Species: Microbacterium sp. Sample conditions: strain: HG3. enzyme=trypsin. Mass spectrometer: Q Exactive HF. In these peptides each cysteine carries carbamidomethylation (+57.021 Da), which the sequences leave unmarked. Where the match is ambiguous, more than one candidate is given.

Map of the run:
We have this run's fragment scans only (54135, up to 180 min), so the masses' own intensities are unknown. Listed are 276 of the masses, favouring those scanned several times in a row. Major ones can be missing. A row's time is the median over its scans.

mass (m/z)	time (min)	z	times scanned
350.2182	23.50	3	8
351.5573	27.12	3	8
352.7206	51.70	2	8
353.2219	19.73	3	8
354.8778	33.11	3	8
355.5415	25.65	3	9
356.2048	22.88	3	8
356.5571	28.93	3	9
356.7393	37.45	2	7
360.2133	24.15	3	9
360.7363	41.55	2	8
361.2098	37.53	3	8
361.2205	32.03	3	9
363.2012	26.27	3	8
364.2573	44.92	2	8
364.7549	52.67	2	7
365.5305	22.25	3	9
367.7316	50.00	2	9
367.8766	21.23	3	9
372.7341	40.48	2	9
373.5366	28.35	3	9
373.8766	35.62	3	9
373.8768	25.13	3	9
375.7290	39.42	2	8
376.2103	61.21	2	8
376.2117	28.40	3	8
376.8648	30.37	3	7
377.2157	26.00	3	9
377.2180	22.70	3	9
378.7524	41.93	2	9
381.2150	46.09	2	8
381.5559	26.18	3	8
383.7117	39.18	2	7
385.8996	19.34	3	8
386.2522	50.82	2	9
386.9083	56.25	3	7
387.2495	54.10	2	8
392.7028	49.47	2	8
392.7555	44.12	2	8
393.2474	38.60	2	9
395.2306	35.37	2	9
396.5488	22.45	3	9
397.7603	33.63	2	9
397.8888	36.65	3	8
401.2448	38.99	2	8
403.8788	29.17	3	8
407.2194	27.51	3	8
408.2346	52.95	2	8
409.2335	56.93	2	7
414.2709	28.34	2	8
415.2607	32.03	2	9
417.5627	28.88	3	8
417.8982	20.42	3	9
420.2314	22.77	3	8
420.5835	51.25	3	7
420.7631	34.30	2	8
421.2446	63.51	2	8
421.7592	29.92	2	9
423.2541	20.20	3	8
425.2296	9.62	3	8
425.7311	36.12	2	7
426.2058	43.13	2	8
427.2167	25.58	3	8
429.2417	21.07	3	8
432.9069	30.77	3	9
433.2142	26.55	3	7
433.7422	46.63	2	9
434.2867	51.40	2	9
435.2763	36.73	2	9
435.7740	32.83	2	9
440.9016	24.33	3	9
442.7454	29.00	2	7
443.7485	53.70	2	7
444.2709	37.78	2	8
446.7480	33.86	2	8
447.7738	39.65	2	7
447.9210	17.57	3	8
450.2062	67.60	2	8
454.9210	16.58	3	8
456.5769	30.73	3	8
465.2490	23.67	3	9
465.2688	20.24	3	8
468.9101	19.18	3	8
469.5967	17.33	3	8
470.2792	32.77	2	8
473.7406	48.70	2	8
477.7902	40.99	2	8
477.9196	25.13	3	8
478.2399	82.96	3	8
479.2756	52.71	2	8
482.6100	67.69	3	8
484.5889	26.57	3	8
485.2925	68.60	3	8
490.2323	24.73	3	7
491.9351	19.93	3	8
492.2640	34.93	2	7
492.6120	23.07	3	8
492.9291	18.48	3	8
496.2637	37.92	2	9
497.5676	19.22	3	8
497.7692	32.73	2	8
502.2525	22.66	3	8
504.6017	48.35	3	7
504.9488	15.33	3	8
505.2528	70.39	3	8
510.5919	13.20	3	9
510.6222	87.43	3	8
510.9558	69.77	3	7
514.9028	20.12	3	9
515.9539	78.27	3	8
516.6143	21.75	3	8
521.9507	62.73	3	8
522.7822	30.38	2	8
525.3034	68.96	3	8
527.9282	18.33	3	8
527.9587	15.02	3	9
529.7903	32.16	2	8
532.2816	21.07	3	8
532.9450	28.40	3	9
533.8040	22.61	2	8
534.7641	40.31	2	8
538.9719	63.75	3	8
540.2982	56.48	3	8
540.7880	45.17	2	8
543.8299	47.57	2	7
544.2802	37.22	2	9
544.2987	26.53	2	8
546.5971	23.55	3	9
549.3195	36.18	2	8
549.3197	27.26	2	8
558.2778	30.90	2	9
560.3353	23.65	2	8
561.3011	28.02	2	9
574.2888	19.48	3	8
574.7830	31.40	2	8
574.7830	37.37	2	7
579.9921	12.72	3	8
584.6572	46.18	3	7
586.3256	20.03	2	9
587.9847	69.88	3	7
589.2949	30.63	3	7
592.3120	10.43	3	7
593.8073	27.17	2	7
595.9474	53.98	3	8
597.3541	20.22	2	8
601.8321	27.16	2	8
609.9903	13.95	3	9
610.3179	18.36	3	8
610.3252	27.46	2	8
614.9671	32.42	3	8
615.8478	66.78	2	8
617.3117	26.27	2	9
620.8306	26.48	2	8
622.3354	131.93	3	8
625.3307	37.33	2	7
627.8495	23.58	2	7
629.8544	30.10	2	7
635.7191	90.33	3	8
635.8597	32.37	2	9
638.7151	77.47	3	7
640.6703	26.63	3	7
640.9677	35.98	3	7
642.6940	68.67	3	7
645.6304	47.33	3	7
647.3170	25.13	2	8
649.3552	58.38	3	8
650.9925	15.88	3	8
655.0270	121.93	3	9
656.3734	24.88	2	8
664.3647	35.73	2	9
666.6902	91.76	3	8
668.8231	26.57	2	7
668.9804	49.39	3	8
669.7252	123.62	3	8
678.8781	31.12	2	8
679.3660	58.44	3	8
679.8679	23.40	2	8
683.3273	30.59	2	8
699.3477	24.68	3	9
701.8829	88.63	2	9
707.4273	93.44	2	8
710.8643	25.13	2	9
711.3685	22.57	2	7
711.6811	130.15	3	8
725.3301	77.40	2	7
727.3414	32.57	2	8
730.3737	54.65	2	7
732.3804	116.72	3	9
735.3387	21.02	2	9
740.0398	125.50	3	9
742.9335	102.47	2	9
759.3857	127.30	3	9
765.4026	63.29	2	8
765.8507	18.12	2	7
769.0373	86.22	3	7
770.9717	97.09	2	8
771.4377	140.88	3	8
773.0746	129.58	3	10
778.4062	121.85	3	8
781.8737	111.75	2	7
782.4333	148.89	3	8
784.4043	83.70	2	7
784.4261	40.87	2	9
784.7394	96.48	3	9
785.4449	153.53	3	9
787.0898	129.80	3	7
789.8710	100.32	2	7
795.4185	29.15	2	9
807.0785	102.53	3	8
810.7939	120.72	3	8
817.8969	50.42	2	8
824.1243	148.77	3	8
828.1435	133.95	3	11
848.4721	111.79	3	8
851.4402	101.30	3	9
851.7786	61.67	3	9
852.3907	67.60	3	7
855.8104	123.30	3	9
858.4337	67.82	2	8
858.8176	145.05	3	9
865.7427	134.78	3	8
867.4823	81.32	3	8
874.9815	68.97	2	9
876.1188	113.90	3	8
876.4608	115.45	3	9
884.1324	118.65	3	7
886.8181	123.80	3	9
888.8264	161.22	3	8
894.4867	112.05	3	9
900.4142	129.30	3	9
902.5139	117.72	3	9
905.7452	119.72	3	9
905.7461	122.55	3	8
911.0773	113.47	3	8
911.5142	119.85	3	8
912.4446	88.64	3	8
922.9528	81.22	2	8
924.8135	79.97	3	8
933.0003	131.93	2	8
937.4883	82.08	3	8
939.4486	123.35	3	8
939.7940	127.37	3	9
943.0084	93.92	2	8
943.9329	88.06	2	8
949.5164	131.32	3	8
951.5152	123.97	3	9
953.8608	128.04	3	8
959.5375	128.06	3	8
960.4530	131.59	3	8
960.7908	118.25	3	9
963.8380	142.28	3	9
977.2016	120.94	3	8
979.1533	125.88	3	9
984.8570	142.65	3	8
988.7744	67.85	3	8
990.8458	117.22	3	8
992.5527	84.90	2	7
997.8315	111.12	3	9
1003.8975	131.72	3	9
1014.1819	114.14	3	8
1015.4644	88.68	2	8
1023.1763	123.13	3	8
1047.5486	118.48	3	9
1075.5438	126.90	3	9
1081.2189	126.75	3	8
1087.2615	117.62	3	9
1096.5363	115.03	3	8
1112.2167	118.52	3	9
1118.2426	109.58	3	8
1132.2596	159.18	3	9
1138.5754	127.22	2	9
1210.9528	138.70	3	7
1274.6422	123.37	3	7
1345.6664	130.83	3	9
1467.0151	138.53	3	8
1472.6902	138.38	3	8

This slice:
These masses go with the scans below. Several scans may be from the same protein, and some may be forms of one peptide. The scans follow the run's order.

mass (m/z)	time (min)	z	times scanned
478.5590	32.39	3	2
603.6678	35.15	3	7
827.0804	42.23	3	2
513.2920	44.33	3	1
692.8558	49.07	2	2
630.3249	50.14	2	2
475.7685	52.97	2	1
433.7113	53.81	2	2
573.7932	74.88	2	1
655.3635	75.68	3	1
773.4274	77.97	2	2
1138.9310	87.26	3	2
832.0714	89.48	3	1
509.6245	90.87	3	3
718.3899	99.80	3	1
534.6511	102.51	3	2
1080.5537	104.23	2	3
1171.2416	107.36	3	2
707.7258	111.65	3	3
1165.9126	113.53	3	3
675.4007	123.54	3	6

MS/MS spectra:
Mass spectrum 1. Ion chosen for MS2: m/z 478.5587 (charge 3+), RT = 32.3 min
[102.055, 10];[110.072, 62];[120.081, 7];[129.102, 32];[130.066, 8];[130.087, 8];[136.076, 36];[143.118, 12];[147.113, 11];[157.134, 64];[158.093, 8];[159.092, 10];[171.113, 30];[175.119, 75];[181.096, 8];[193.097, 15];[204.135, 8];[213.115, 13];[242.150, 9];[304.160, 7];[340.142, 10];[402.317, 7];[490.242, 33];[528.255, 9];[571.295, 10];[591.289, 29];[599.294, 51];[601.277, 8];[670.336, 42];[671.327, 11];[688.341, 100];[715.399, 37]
Putative peptide: GYHGLAM[Oxidation]PTWER
Posterior probability: 99%
Also possible: none in contention
Source protein: FAD-dependent oxidoreductase (PWF71_11420, A0AAJ5VEQ5, Microbacterium maritypicum)
Annotated peaks:
102.055 → Imm-E
110.072 → Imm-H
136.076 → Imm-Y
143.118 → internal GL-28
158.093 → y1-17
159.092 → Imm-W
171.113 → internal GL
175.119 → y1
193.097 → a2
242.150 → internal GLA
304.160 → y2
340.142 → b3-18
490.242 → y3
528.255 → b5
571.295 → a6
591.289 → y4
599.294 → b6
670.336 → y5-18
688.341 → y5

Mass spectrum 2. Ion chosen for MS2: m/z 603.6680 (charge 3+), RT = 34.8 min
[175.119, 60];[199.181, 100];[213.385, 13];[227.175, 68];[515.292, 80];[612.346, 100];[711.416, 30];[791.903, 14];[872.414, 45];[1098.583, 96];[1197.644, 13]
Putative peptide: ILIGDRDVTDVPPKDR
Posterior probability: 90%
Also possible: none in contention
Source protein: Sn-glycerol-3-phosphate ABC transporter ATP-binding protein UgpC (ugpC, A0ACD4B422, Microbacterium maritypicum)
Annotated peaks:
175.119 → y1
199.181 → a2
227.175 → b2
515.292 → y4
612.346 → y5
711.416 → y6
791.903 → y14^2+
1098.583 → b10
1197.644 → b11

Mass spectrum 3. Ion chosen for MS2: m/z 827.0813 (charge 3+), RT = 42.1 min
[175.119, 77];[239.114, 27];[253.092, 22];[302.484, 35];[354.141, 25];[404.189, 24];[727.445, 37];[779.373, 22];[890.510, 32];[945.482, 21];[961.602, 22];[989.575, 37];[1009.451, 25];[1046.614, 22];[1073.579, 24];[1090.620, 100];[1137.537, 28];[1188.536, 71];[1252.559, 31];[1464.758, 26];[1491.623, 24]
Putative peptide: RLGVTTVYVTHDQTEALTM[Oxidation]GDR
Posterior probability: 90%
Also possible: none in contention
Source protein: Sn-glycerol-3-phosphate ABC transporter ATP-binding protein UgpC (ugpC, A0ACD4B422, Microbacterium maritypicum)
Annotated peaks:
175.119 → y1
239.114 → internal TH
253.092 → internal HD
354.141 → internal THD
727.445 → b7
779.373 → y7
890.510 → b8
989.575 → b9
1009.451 → y9
1073.579 → b10-17
1090.620 → b10
1137.537 → y10
1252.559 → y11

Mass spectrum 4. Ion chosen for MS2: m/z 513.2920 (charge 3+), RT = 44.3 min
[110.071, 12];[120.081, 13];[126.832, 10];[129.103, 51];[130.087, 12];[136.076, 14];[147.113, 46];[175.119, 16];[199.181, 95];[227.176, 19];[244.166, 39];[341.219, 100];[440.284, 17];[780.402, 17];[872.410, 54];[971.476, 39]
Compared with scan 2, this peptide measures about 271.13 Da lighter. The peaks in common include scan 2's b2. Moved by the same mass: that scan's y4 to 244.166 (y2 here), y5 to 341.219 (y3 here), y6 to 440.284 (y4 here).
Putative peptide: ILIGDRDVTDVPPK
Posterior probability: 90%
Also possible: none in contention
Source protein: Sn-glycerol-3-phosphate ABC transporter ATP-binding protein UgpC (ugpC, A0ACD4B422, Microbacterium maritypicum)
Annotated peaks:
129.103 → y1-18
130.087 → y1-17
147.113 → y1
199.181 → a2
227.176 → b2
244.166 → y2
341.219 → y3
440.284 → y4

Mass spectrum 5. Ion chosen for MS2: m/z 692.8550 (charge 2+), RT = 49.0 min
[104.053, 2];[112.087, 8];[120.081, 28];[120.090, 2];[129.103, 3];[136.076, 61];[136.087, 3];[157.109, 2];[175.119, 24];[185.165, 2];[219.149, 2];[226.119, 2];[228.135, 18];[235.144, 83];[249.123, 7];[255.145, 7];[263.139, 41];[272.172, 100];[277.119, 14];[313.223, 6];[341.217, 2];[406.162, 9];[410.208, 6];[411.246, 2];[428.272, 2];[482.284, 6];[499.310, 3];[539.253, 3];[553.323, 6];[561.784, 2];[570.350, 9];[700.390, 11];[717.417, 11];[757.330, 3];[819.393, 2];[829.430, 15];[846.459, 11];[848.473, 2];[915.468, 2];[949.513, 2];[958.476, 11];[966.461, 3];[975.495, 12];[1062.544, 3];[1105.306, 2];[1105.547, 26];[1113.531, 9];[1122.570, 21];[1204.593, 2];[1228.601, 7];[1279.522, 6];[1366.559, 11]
Putative peptide: YVFEEFAARPR
Posterior probability: 99%
Also possible: none in contention
Source protein: FAD-dependent oxidoreductase (PWF71_11420, A0AAJ5VEQ5, Microbacterium maritypicum)
Annotated peaks:
112.087 → Imm-R-17
120.081 → Imm-F
136.076 → Imm-Y
157.109 → y1-18
175.119 → y1
235.144 → a2
249.123 → internal FE-28
255.145 → y2-17
263.139 → b2
272.172 → y2
277.119 → internal FE
406.162 → internal FEE
410.208 → b3
411.246 → y3-17
428.272 → y3
482.284 → y4-17
499.310 → y4
539.253 → b4
553.323 → y5-17
561.784 → y9^2+
570.350 → y5
700.390 → y6-17
717.417 → y6
829.430 → y7-17
846.459 → y7
958.476 → y8-17
975.495 → y8
1105.547 → y9-17
1113.531 → b9
1122.570 → y9

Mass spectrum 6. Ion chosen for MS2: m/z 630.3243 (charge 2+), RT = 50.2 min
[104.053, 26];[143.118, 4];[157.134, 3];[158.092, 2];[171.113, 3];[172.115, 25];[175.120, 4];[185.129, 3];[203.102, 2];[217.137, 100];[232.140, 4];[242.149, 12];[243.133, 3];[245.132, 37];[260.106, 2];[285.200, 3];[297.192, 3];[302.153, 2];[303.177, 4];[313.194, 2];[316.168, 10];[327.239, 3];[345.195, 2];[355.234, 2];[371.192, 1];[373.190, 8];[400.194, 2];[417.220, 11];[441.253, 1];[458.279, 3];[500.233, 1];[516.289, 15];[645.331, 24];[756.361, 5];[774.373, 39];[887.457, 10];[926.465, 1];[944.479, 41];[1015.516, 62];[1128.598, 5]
Putative peptide: MLAGLEEVNAGR
Posterior probability: 99%
Also possible: none in contention
Source protein: Sn-glycerol-3-phosphate ABC transporter ATP-binding protein UgpC (ugpC, A0ACD4B422, Microbacterium maritypicum)
Annotated peaks:
104.053 → Imm-M
143.118 → internal GL-28
157.134 → internal LA-28
158.092 → y1-17
171.113 → internal GL
175.120 → y1
185.129 → internal LA
217.137 → a2
232.140 → y2
242.149 → internal LAG
243.133 → internal LE
245.132 → b2
303.177 → y3
316.168 → b3
345.195 → a4
355.234 → internal LAGL
371.192 → internal AGLE
373.190 → b4
400.194 → y4-17
417.220 → y4
516.289 → y5
645.331 → y6
756.361 → y7-18
774.373 → y7
887.457 → y8
926.465 → y9-18
944.479 → y9
1015.516 → y10
1128.598 → y11

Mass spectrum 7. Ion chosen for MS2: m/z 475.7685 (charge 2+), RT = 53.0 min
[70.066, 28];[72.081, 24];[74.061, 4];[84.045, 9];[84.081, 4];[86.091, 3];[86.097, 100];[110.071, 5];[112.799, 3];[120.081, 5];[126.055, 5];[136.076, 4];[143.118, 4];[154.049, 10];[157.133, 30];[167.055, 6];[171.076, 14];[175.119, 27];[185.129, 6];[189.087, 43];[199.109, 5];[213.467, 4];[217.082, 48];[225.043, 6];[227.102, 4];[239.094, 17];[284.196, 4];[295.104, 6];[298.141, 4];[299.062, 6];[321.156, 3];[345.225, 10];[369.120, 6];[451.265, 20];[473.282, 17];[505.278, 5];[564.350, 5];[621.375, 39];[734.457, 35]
Putative peptide: SELGILYR
Posterior probability: 99%
Also possible: none in contention
Source protein: LysR family transcriptional regulator (NMQ05_15570, A0ACD4B560, Microbacterium maritypicum)
Annotated peaks:
84.045 → Imm-E-18
86.097 → Imm-L/I
136.076 → Imm-Y
175.119 → y1
189.087 → a2
217.082 → b2
284.196 → internal LGI
321.156 → y2-17
451.265 → y3
564.350 → y4
621.375 → y5
734.457 → y6

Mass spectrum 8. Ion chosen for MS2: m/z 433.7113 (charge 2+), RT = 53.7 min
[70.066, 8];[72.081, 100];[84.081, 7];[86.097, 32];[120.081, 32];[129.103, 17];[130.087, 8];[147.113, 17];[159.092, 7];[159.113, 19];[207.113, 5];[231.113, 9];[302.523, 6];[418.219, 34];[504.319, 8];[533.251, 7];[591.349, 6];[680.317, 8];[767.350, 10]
Putative peptide: VSFDWGR
Posterior probability: 99%
Also possible: none in contention
Annotated peaks:
72.081 → Imm-V
120.081 → Imm-F
159.092 → Imm-W
159.113 → a2
418.219 → y3
533.251 → y4
680.317 → y5
767.350 → y6

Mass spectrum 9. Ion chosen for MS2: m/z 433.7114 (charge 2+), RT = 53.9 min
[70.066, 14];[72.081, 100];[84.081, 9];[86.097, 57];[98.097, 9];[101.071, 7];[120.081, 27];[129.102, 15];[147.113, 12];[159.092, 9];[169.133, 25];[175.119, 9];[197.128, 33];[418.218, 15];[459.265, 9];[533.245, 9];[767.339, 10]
Same precursor as scan 8 and at about the same time. Recurring here: that scan's y3, y4 and y6.
Putative peptide: VSFDWGR
Posterior probability: 98%
Also possible: none in contention
Annotated peaks:
72.081 → Imm-V
120.081 → Imm-F
159.092 → Imm-W
175.119 → y1
418.218 → y3
533.245 → y4
767.339 → y6

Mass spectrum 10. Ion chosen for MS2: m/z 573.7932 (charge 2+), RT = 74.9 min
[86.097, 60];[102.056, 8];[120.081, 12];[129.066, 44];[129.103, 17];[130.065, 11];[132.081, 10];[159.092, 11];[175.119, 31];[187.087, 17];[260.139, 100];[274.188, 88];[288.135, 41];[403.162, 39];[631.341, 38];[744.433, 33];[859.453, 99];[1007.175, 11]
Putative peptide: TWDIIEDVR
Posterior probability: 99%
Also possible: none in contention
Source protein: LysR family transcriptional regulator (NMQ05_15570, A0ACD4B560, Microbacterium maritypicum)
Annotated peaks:
86.097 → Imm-L/I
102.056 → Imm-E
159.092 → Imm-W
175.119 → y1
260.139 → a2
274.188 → y2
288.135 → b2
403.162 → b3
631.341 → y5
744.433 → y6
859.453 → y7

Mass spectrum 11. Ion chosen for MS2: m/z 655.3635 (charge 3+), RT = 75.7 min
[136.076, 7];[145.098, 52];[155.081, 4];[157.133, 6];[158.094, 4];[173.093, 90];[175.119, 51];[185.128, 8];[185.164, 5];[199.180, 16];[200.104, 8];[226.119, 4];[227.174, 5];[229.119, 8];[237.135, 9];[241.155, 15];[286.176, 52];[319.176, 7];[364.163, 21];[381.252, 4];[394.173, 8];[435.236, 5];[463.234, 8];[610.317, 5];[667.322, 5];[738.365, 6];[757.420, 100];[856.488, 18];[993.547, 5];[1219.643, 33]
Putative peptide: TALLAAGFPEHVPGVTIDR
Posterior probability: 90%
Also possible: none in contention
Annotated peaks:
145.098 → a2
155.081 → b2-18
157.133 → internal AL-28
158.094 → y1-17
173.093 → b2
175.119 → y1
185.128 → internal AL
199.180 → internal LL-28
200.104 → internal AAG
227.174 → internal LL
229.119 → internal ID
237.135 → internal HV
286.176 → b3
364.163 → internal PEH
381.252 → b4-18
463.234 → internal PEHV
757.420 → y7
856.488 → y8
993.547 → y9
1219.643 → y11

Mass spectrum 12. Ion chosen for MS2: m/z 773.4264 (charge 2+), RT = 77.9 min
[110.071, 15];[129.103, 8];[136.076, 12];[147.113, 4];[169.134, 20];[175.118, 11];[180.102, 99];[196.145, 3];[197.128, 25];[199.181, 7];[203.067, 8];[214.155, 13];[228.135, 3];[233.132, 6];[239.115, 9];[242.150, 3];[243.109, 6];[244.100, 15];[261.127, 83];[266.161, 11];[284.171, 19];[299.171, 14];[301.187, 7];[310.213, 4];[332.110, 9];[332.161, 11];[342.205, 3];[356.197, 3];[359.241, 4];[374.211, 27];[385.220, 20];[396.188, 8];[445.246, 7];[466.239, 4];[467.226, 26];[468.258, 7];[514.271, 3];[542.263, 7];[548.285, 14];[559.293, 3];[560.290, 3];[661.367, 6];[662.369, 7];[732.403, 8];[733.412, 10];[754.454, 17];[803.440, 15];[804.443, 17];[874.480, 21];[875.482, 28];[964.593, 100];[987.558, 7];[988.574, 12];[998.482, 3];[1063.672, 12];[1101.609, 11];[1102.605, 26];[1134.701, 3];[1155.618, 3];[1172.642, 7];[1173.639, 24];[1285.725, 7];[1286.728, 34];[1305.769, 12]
Putative peptide: LM[Oxidation]LANLAAALYTHK
Posterior probability: 99%
Also possible: none in contention
Source protein: Large ribosomal subunit protein bL17 (rplQ, A0A4Y4B5E9, Microbacterium maritypicum)
Annotated peaks:
110.071 → Imm-H
129.103 → y1-18
136.076 → Imm-Y
147.113 → y1
197.128 → b2-64
233.132 → a2
261.127 → b2
266.161 → y2-18
284.171 → y2
299.171 → internal LAN
310.213 → b3-64
356.197 → b3-18
374.211 → b3
385.220 → y3
445.246 → b4
542.263 → b5-17
548.285 → y4
559.293 → b5
661.367 → y5
732.403 → y6
803.440 → y7
874.480 → y8
987.558 → y9
1101.609 → y10
1155.618 → y11-17
1172.642 → y11
1285.725 → y12

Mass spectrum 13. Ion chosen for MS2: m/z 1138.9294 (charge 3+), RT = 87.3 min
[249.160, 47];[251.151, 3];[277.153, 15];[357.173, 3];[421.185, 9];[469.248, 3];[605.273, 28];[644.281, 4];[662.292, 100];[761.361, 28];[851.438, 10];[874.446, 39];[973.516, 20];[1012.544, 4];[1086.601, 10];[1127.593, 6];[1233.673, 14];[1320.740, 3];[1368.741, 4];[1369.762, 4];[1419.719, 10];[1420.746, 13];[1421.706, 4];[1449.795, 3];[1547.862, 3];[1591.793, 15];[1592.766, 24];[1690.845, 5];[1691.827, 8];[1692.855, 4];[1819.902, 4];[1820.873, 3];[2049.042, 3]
Putative peptide: LYPGGTRPAVDKLNLEVGDGEFLVLVGPSGCGK
Posterior probability: 95%
Also possible: none in contention
Source protein: Sn-glycerol-3-phosphate ABC transporter ATP-binding protein UgpC (ugpC, A0ACD4B422, Microbacterium maritypicum)
Annotated peaks:
249.160 → a2
277.153 → b2
421.185 → y4
605.273 → y6
644.281 → y7-18
662.292 → y7
761.361 → y8
874.446 → y9
973.516 → y10
1012.544 → b10
1086.601 → y11
1127.593 → b11
1233.673 → y12
1368.741 → b13
1419.719 → y14
1591.793 → y16
1690.845 → y17
1819.902 → y18

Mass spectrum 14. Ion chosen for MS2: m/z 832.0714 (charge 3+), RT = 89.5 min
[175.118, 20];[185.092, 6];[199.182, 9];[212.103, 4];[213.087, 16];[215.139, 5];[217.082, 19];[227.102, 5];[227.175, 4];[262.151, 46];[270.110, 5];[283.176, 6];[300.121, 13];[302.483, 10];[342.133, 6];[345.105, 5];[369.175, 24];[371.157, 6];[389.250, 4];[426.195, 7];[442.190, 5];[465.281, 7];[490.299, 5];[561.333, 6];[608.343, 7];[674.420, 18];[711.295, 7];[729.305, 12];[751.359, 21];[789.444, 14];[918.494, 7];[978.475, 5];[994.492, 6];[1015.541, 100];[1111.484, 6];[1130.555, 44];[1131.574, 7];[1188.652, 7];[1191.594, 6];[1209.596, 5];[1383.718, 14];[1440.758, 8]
Putative peptide: TDAPSDAAPDLGPGVDPEDLATTLR
Posterior probability: 99%
Also possible: none in contention
Annotated peaks:
175.118 → y1
185.092 → internal PS
212.103 → internal GPG
213.087 → internal PD
215.139 → internal TL
217.082 → b2
227.102 → internal PE
270.110 → b3-18
300.121 → internal PSD
369.175 → internal PGVD
371.157 → internal DAPS
389.250 → y3
442.190 → internal PSDAA
490.299 → y4
561.333 → y5
674.420 → y6
711.295 → b8-18
729.305 → b8
789.444 → y7
918.494 → y8
1015.541 → y9
1111.484 → b12
1130.555 → y10
1383.718 → y13
1440.758 → y14

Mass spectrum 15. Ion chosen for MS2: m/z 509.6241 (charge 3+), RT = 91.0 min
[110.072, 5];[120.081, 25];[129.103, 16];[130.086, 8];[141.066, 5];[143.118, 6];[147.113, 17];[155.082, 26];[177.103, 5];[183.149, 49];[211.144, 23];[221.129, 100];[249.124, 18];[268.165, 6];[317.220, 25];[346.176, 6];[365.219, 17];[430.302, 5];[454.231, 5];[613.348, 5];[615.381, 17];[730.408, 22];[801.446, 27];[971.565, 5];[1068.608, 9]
Putative peptide: TFPIPGIADNAIGLK
Posterior probability: 99%
Also possible: none in contention
Source protein: FAD-dependent oxidoreductase (PWF71_11420, A0AAJ5VEQ5, Microbacterium maritypicum)
Annotated peaks:
120.081 → Imm-F
129.103 → y1-18
130.086 → y1-17
147.113 → y1
155.082 → internal PG
183.149 → internal PI-28
211.144 → internal PI
221.129 → a2
249.124 → b2
268.165 → internal IPG
317.220 → y3
346.176 → b3
365.219 → internal PIPG
430.302 → y4
454.231 → internal PGIAD
615.381 → y6
730.408 → y7
801.446 → y8
971.565 → y10
1068.608 → y11

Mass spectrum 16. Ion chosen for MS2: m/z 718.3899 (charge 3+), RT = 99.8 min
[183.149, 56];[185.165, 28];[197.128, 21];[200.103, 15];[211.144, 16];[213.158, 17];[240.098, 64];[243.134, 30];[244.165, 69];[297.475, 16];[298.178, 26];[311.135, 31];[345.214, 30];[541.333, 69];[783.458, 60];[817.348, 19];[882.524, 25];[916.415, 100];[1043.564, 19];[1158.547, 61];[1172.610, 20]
Putative peptide: KGDNAP[Oxidation]M[Oxidation]AVIELVLEPVTPK
Posterior probability: 35%
Also possible: none in contention
Source protein: Large ribosomal subunit protein bL17 (rplQ, A0A4Y4B5E9, Microbacterium maritypicum), if the peptide is right
Annotated peaks:
185.165 → internal VI-28
197.128 → internal PV
213.158 → internal VI
243.134 → internal IE
244.165 → y2
298.178 → internal PVT
345.214 → y3
541.333 → y5
783.458 → y7
817.348 → b8
882.524 → y8
916.415 → b9
1158.547 → b11

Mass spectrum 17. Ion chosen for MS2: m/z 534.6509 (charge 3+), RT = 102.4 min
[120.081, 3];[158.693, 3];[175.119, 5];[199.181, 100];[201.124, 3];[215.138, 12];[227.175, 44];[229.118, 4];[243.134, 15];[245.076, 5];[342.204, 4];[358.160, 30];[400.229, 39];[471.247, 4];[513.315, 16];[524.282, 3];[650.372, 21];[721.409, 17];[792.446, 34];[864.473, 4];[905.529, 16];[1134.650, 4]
Putative peptide: LLLEDLLAAHLPGAR
Posterior probability: 99%
Also possible: none in contention
Annotated peaks:
175.119 → y1
199.181 → a2
201.124 → internal DL-28
215.138 → internal LE-28
227.175 → b2
229.118 → internal DL
243.134 → internal LE
245.076 → internal ED
342.204 → internal DLL
358.160 → internal LED
400.229 → y4
471.247 → internal LLED
513.315 → y5
650.372 → y6
721.409 → y7
792.446 → y8
905.529 → y9

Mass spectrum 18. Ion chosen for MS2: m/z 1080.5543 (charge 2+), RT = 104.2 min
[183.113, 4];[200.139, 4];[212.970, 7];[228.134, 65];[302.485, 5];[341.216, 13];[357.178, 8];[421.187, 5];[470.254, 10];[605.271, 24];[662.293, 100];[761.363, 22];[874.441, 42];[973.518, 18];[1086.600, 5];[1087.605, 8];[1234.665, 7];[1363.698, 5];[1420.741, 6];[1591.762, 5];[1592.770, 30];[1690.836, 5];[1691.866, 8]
Against scan 13, this peptide measures about 1254.67 Da lighter. Shared peaks include that scan's y6, y7, y8, y9, y10, y11, y16 and y17.
Putative peptide: LNLEVGDGEFLVLVGPSGCGK
Posterior probability: 95%
Also possible: none in contention
Source protein: Sn-glycerol-3-phosphate ABC transporter ATP-binding protein UgpC (ugpC, A0ACD4B422, Microbacterium maritypicum)
Annotated peaks:
200.139 → a2
228.134 → b2
341.216 → b3
357.178 → internal NLE
421.187 → y4
470.254 → b4
605.271 → y6
662.293 → y7
761.363 → y8
874.441 → y9
973.518 → y10
1086.600 → y11
1591.762 → y16
1690.836 → y17

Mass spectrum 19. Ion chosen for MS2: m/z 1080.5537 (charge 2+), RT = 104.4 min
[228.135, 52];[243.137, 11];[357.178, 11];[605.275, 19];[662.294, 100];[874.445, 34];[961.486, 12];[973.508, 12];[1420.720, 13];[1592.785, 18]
The same precursor as scan 18 and at about the same time. The peaks in common include scan 18's b2, y6, y7, y9 and y10.
Putative peptide: LNLEVGDGEFLVLVGPSGCGK
Posterior probability: 65%
Also possible: LNLDVADGEFLVLVGPSGCGK (25%)
Source protein: Sn-glycerol-3-phosphate ABC transporter ATP-binding protein UgpC (ugpC, A0ACD4B422, Microbacterium maritypicum), if the peptide is right
Annotated peaks (first sequence):
228.135 → b2
357.178 → internal NLE
605.275 → y6
662.294 → y7
874.445 → y9
973.508 → y10

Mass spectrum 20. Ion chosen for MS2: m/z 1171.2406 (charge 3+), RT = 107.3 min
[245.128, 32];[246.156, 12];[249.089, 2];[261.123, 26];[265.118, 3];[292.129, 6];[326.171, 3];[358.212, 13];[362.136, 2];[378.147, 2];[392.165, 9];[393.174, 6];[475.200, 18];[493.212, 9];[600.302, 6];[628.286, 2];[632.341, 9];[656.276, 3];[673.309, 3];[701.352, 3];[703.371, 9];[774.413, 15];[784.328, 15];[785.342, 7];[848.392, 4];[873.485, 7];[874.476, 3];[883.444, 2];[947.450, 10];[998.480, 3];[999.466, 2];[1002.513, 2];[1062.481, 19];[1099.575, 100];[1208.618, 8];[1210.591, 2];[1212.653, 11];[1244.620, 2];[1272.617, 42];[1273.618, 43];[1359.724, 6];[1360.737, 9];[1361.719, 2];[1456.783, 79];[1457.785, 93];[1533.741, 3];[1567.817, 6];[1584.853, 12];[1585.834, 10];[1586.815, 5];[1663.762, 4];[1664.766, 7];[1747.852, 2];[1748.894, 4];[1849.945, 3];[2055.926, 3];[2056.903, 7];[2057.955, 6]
Putative peptide: KGEADVTM[Oxidation]VDPLPYMTYQPFLPEVAAGSIEAR
Posterior probability: 99%
Also possible: none in contention
Source protein: FAD-dependent oxidoreductase (PWF71_11420, A0AAJ5VEQ5, Microbacterium maritypicum)
Annotated peaks:
245.128 → internal PF
246.156 → y2
249.089 → internal TM[Oxidation]
261.123 → internal PY
265.118 → internal TY
292.129 → internal YQ
326.171 → internal DPL
358.212 → internal PFL
362.136 → internal M[Oxidation]VD
392.165 → internal PYM
493.212 → internal PYMT
600.302 → b6
628.286 → b12-17^2+
632.341 → y6
656.276 → internal PYMTY
701.352 → b7
703.371 → y7
774.413 → y8
848.392 → b8
873.485 → y9
947.450 → b9
998.480 → b10-64
1002.513 → y10
1062.481 → b10
1099.575 → y11
1208.618 → b12-64
1212.653 → y12
1244.620 → a12
1272.617 → b12
1273.618 → b12 iso1
1359.724 → y13
1360.737 → y13 iso1
1456.783 → y14
1457.785 → y14 iso1
1567.817 → y15-17
1584.853 → y15
1663.762 → b15
1664.766 → b15 iso1
2055.926 → b18

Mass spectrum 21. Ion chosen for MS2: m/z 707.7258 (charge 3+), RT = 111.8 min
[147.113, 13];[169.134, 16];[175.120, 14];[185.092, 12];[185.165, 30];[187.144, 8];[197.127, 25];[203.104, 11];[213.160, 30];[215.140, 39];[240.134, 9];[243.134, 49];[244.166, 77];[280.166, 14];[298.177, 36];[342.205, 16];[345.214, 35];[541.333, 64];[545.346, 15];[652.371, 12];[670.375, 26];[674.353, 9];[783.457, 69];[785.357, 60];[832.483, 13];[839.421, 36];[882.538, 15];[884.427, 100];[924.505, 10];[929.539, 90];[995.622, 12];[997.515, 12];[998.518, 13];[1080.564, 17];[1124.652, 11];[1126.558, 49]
Putative peptide: KGDNAPMAVIELVLEPVTPK
Posterior probability: 99%
Also possible: none in contention
Source protein: Large ribosomal subunit protein bL17 (rplQ, A0A4Y4B5E9, Microbacterium maritypicum)
Annotated peaks:
147.113 → y1
169.134 → internal PV-28
185.165 → internal VI-28
197.127 → internal PV
213.160 → internal VI
215.140 → internal IE-28
243.134 → internal IE
244.166 → y2
280.166 → internal PVT-18
298.177 → internal PVT
342.205 → internal VIE
345.214 → y3
541.333 → y5
652.371 → y6-18
670.375 → y6
783.457 → y7
785.357 → b8
882.538 → y8
884.427 → b9
995.622 → y9
997.515 → b10
998.518 → b10 iso1
1124.652 → y10
1126.558 → b11

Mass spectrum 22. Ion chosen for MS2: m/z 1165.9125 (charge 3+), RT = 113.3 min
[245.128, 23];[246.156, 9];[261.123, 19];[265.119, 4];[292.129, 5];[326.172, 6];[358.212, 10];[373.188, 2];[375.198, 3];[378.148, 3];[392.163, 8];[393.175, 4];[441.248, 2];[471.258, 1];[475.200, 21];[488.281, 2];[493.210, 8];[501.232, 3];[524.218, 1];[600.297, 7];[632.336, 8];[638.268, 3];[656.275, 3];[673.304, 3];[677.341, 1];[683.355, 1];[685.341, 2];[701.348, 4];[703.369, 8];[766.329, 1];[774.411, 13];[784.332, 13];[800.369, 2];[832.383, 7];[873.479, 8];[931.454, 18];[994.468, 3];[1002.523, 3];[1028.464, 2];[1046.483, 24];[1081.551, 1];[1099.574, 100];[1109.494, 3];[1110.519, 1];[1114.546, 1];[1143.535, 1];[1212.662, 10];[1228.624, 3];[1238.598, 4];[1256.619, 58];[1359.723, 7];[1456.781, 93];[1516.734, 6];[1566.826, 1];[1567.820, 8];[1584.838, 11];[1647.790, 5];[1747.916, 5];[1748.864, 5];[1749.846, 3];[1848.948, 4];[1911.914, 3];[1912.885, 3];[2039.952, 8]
Compared with scan 20, this peptide measures about 15.98 Da lighter. Shared peaks include scan 20's y8, y9, y10, y11, y12, y13, y14 and y15. Moved by the same mass: scan 20's b9 to 931.454, b10 to 1046.483, b12 to 1256.619, b15 to 1647.790, b18 to 2039.952.
Putative peptide: KGEADVTMVDPLPYMTYQPFLPEVAAGSIEAR
Posterior probability: 99%
Also possible: none in contention
Source protein: FAD-dependent oxidoreductase (PWF71_11420, A0AAJ5VEQ5, Microbacterium maritypicum)
Annotated peaks:
245.128 → internal PF
246.156 → y2
261.123 → internal PY
265.119 → internal TY
292.129 → internal YQ
326.172 → internal DPL
358.212 → internal PFL
373.188 → internal QPF
375.198 → y3
392.163 → internal PYM
393.175 → internal TYQ
471.258 → y4-17
488.281 → y4
493.210 → internal PYMT
501.232 → b5
524.218 → internal MTYQ
600.297 → b6
632.336 → y6
656.275 → internal PYMTY
677.341 → b13^2+
701.348 → b7
703.369 → y7
774.411 → y8
784.332 → internal PYMTYQ
832.383 → b8
873.479 → y9
931.454 → b9
1002.523 → y10
1028.464 → b10-18
1046.483 → b10
1081.551 → y11-18
1099.574 → y11
1143.535 → b11
1212.662 → y12
1228.624 → a12
1238.598 → b12-18
1256.619 → b12
1359.723 → y13
1456.781 → y14
1516.734 → b14
1566.826 → y15-18
1567.820 → y15-17
1584.838 → y15
1647.790 → b15
1747.916 → y16
1848.948 → y17
2039.952 → b18

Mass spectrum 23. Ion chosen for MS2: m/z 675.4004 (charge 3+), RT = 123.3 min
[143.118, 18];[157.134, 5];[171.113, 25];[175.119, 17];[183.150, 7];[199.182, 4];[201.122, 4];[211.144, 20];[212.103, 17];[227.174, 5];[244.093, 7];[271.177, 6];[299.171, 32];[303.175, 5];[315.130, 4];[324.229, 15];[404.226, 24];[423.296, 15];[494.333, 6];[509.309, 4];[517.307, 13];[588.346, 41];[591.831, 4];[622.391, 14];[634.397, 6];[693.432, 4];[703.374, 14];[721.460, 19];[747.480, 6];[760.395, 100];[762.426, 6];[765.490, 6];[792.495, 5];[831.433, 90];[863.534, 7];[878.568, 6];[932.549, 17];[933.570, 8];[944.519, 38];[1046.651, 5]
Putative peptide: unassigned

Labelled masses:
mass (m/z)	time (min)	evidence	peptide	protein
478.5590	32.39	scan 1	GYHGLAM[Oxidation]PTWER	FAD-dependent oxidoreductase (A0AAJ5VEQ5)
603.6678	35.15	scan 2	ILIGDRDVTDVPPKDR	ugpC
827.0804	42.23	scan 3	RLGVTTVYVTHDQTEALTM[Oxidation]GDR	ugpC
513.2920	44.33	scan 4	ILIGDRDVTDVPPK	ugpC
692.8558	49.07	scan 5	YVFEEFAARPR	FAD-dependent oxidoreductase (A0AAJ5VEQ5)
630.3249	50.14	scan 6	MLAGLEEVNAGR	ugpC
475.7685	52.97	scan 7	SELGILYR	LysR family transcriptional regulator (A0ACD4B560)
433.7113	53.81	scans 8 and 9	VSFDWGR	-
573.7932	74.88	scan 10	TWDIIEDVR	LysR family transcriptional regulator (A0ACD4B560)
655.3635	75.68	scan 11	TALLAAGFPEHVPGVTIDR	-
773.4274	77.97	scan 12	LM[Oxidation]LANLAAALYTHK	rplQ
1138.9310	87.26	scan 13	LYPGGTRPAVDKLNLEVGDGEFLVLVGPSGCGK	ugpC
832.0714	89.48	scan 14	TDAPSDAAPDLGPGVDPEDLATTLR	-
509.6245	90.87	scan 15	TFPIPGIADNAIGLK	FAD-dependent oxidoreductase (A0AAJ5VEQ5)
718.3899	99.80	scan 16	KGDNAP[Oxidation]M[Oxidation]AVIELVLEPVTPK (only a guess)	rplQ, if the peptide is right
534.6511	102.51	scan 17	LLLEDLLAAHLPGAR	-
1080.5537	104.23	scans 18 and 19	LNLEVGDGEFLVLVGPSGCGK	ugpC
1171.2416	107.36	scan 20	KGEADVTM[Oxidation]VDPLPYMTYQPFLPEVAAGSIEAR	FAD-dependent oxidoreductase (A0AAJ5VEQ5)
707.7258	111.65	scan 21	KGDNAPMAVIELVLEPVTPK	rplQ
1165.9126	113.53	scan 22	KGEADVTMVDPLPYMTYQPFLPEVAAGSIEAR	FAD-dependent oxidoreductase (A0AAJ5VEQ5)
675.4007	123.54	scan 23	unknown	-

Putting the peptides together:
- Scans 1, 5, 15, 20 and 22: 4 peptides of FAD-dependent oxidoreductase (PWF71_11420, A0AAJ5VEQ5, Microbacterium maritypicum). These scans cover residues 26-57, 114-128, 389-400 and 429-439 of its 506 residues.
- Scans 2, 3, 4, 6, 13 and 18: 6 peptides of Sn-glycerol-3-phosphate ABC transporter ATP-binding protein UgpC (ugpC, A0ACD4B422, Microbacterium maritypicum). These scans cover residues 12-44, 50-77 and 184-205 of its 367 residues. Scan 19 may belong here too.
- Scans 7 and 10: 2 peptides of LysR family transcriptional regulator (NMQ05_15570, A0ACD4B560, Microbacterium maritypicum). These scans cover residues 134-142 and 146-153 of its 313 residues.
- Scans 12 and 21: 2 peptides of Large ribosomal subunit protein bL17 (rplQ, A0A4Y4B5E9, Microbacterium maritypicum). These scans cover residues 19-32 and 104-123 of its 186 residues. Scan 16 may belong here too.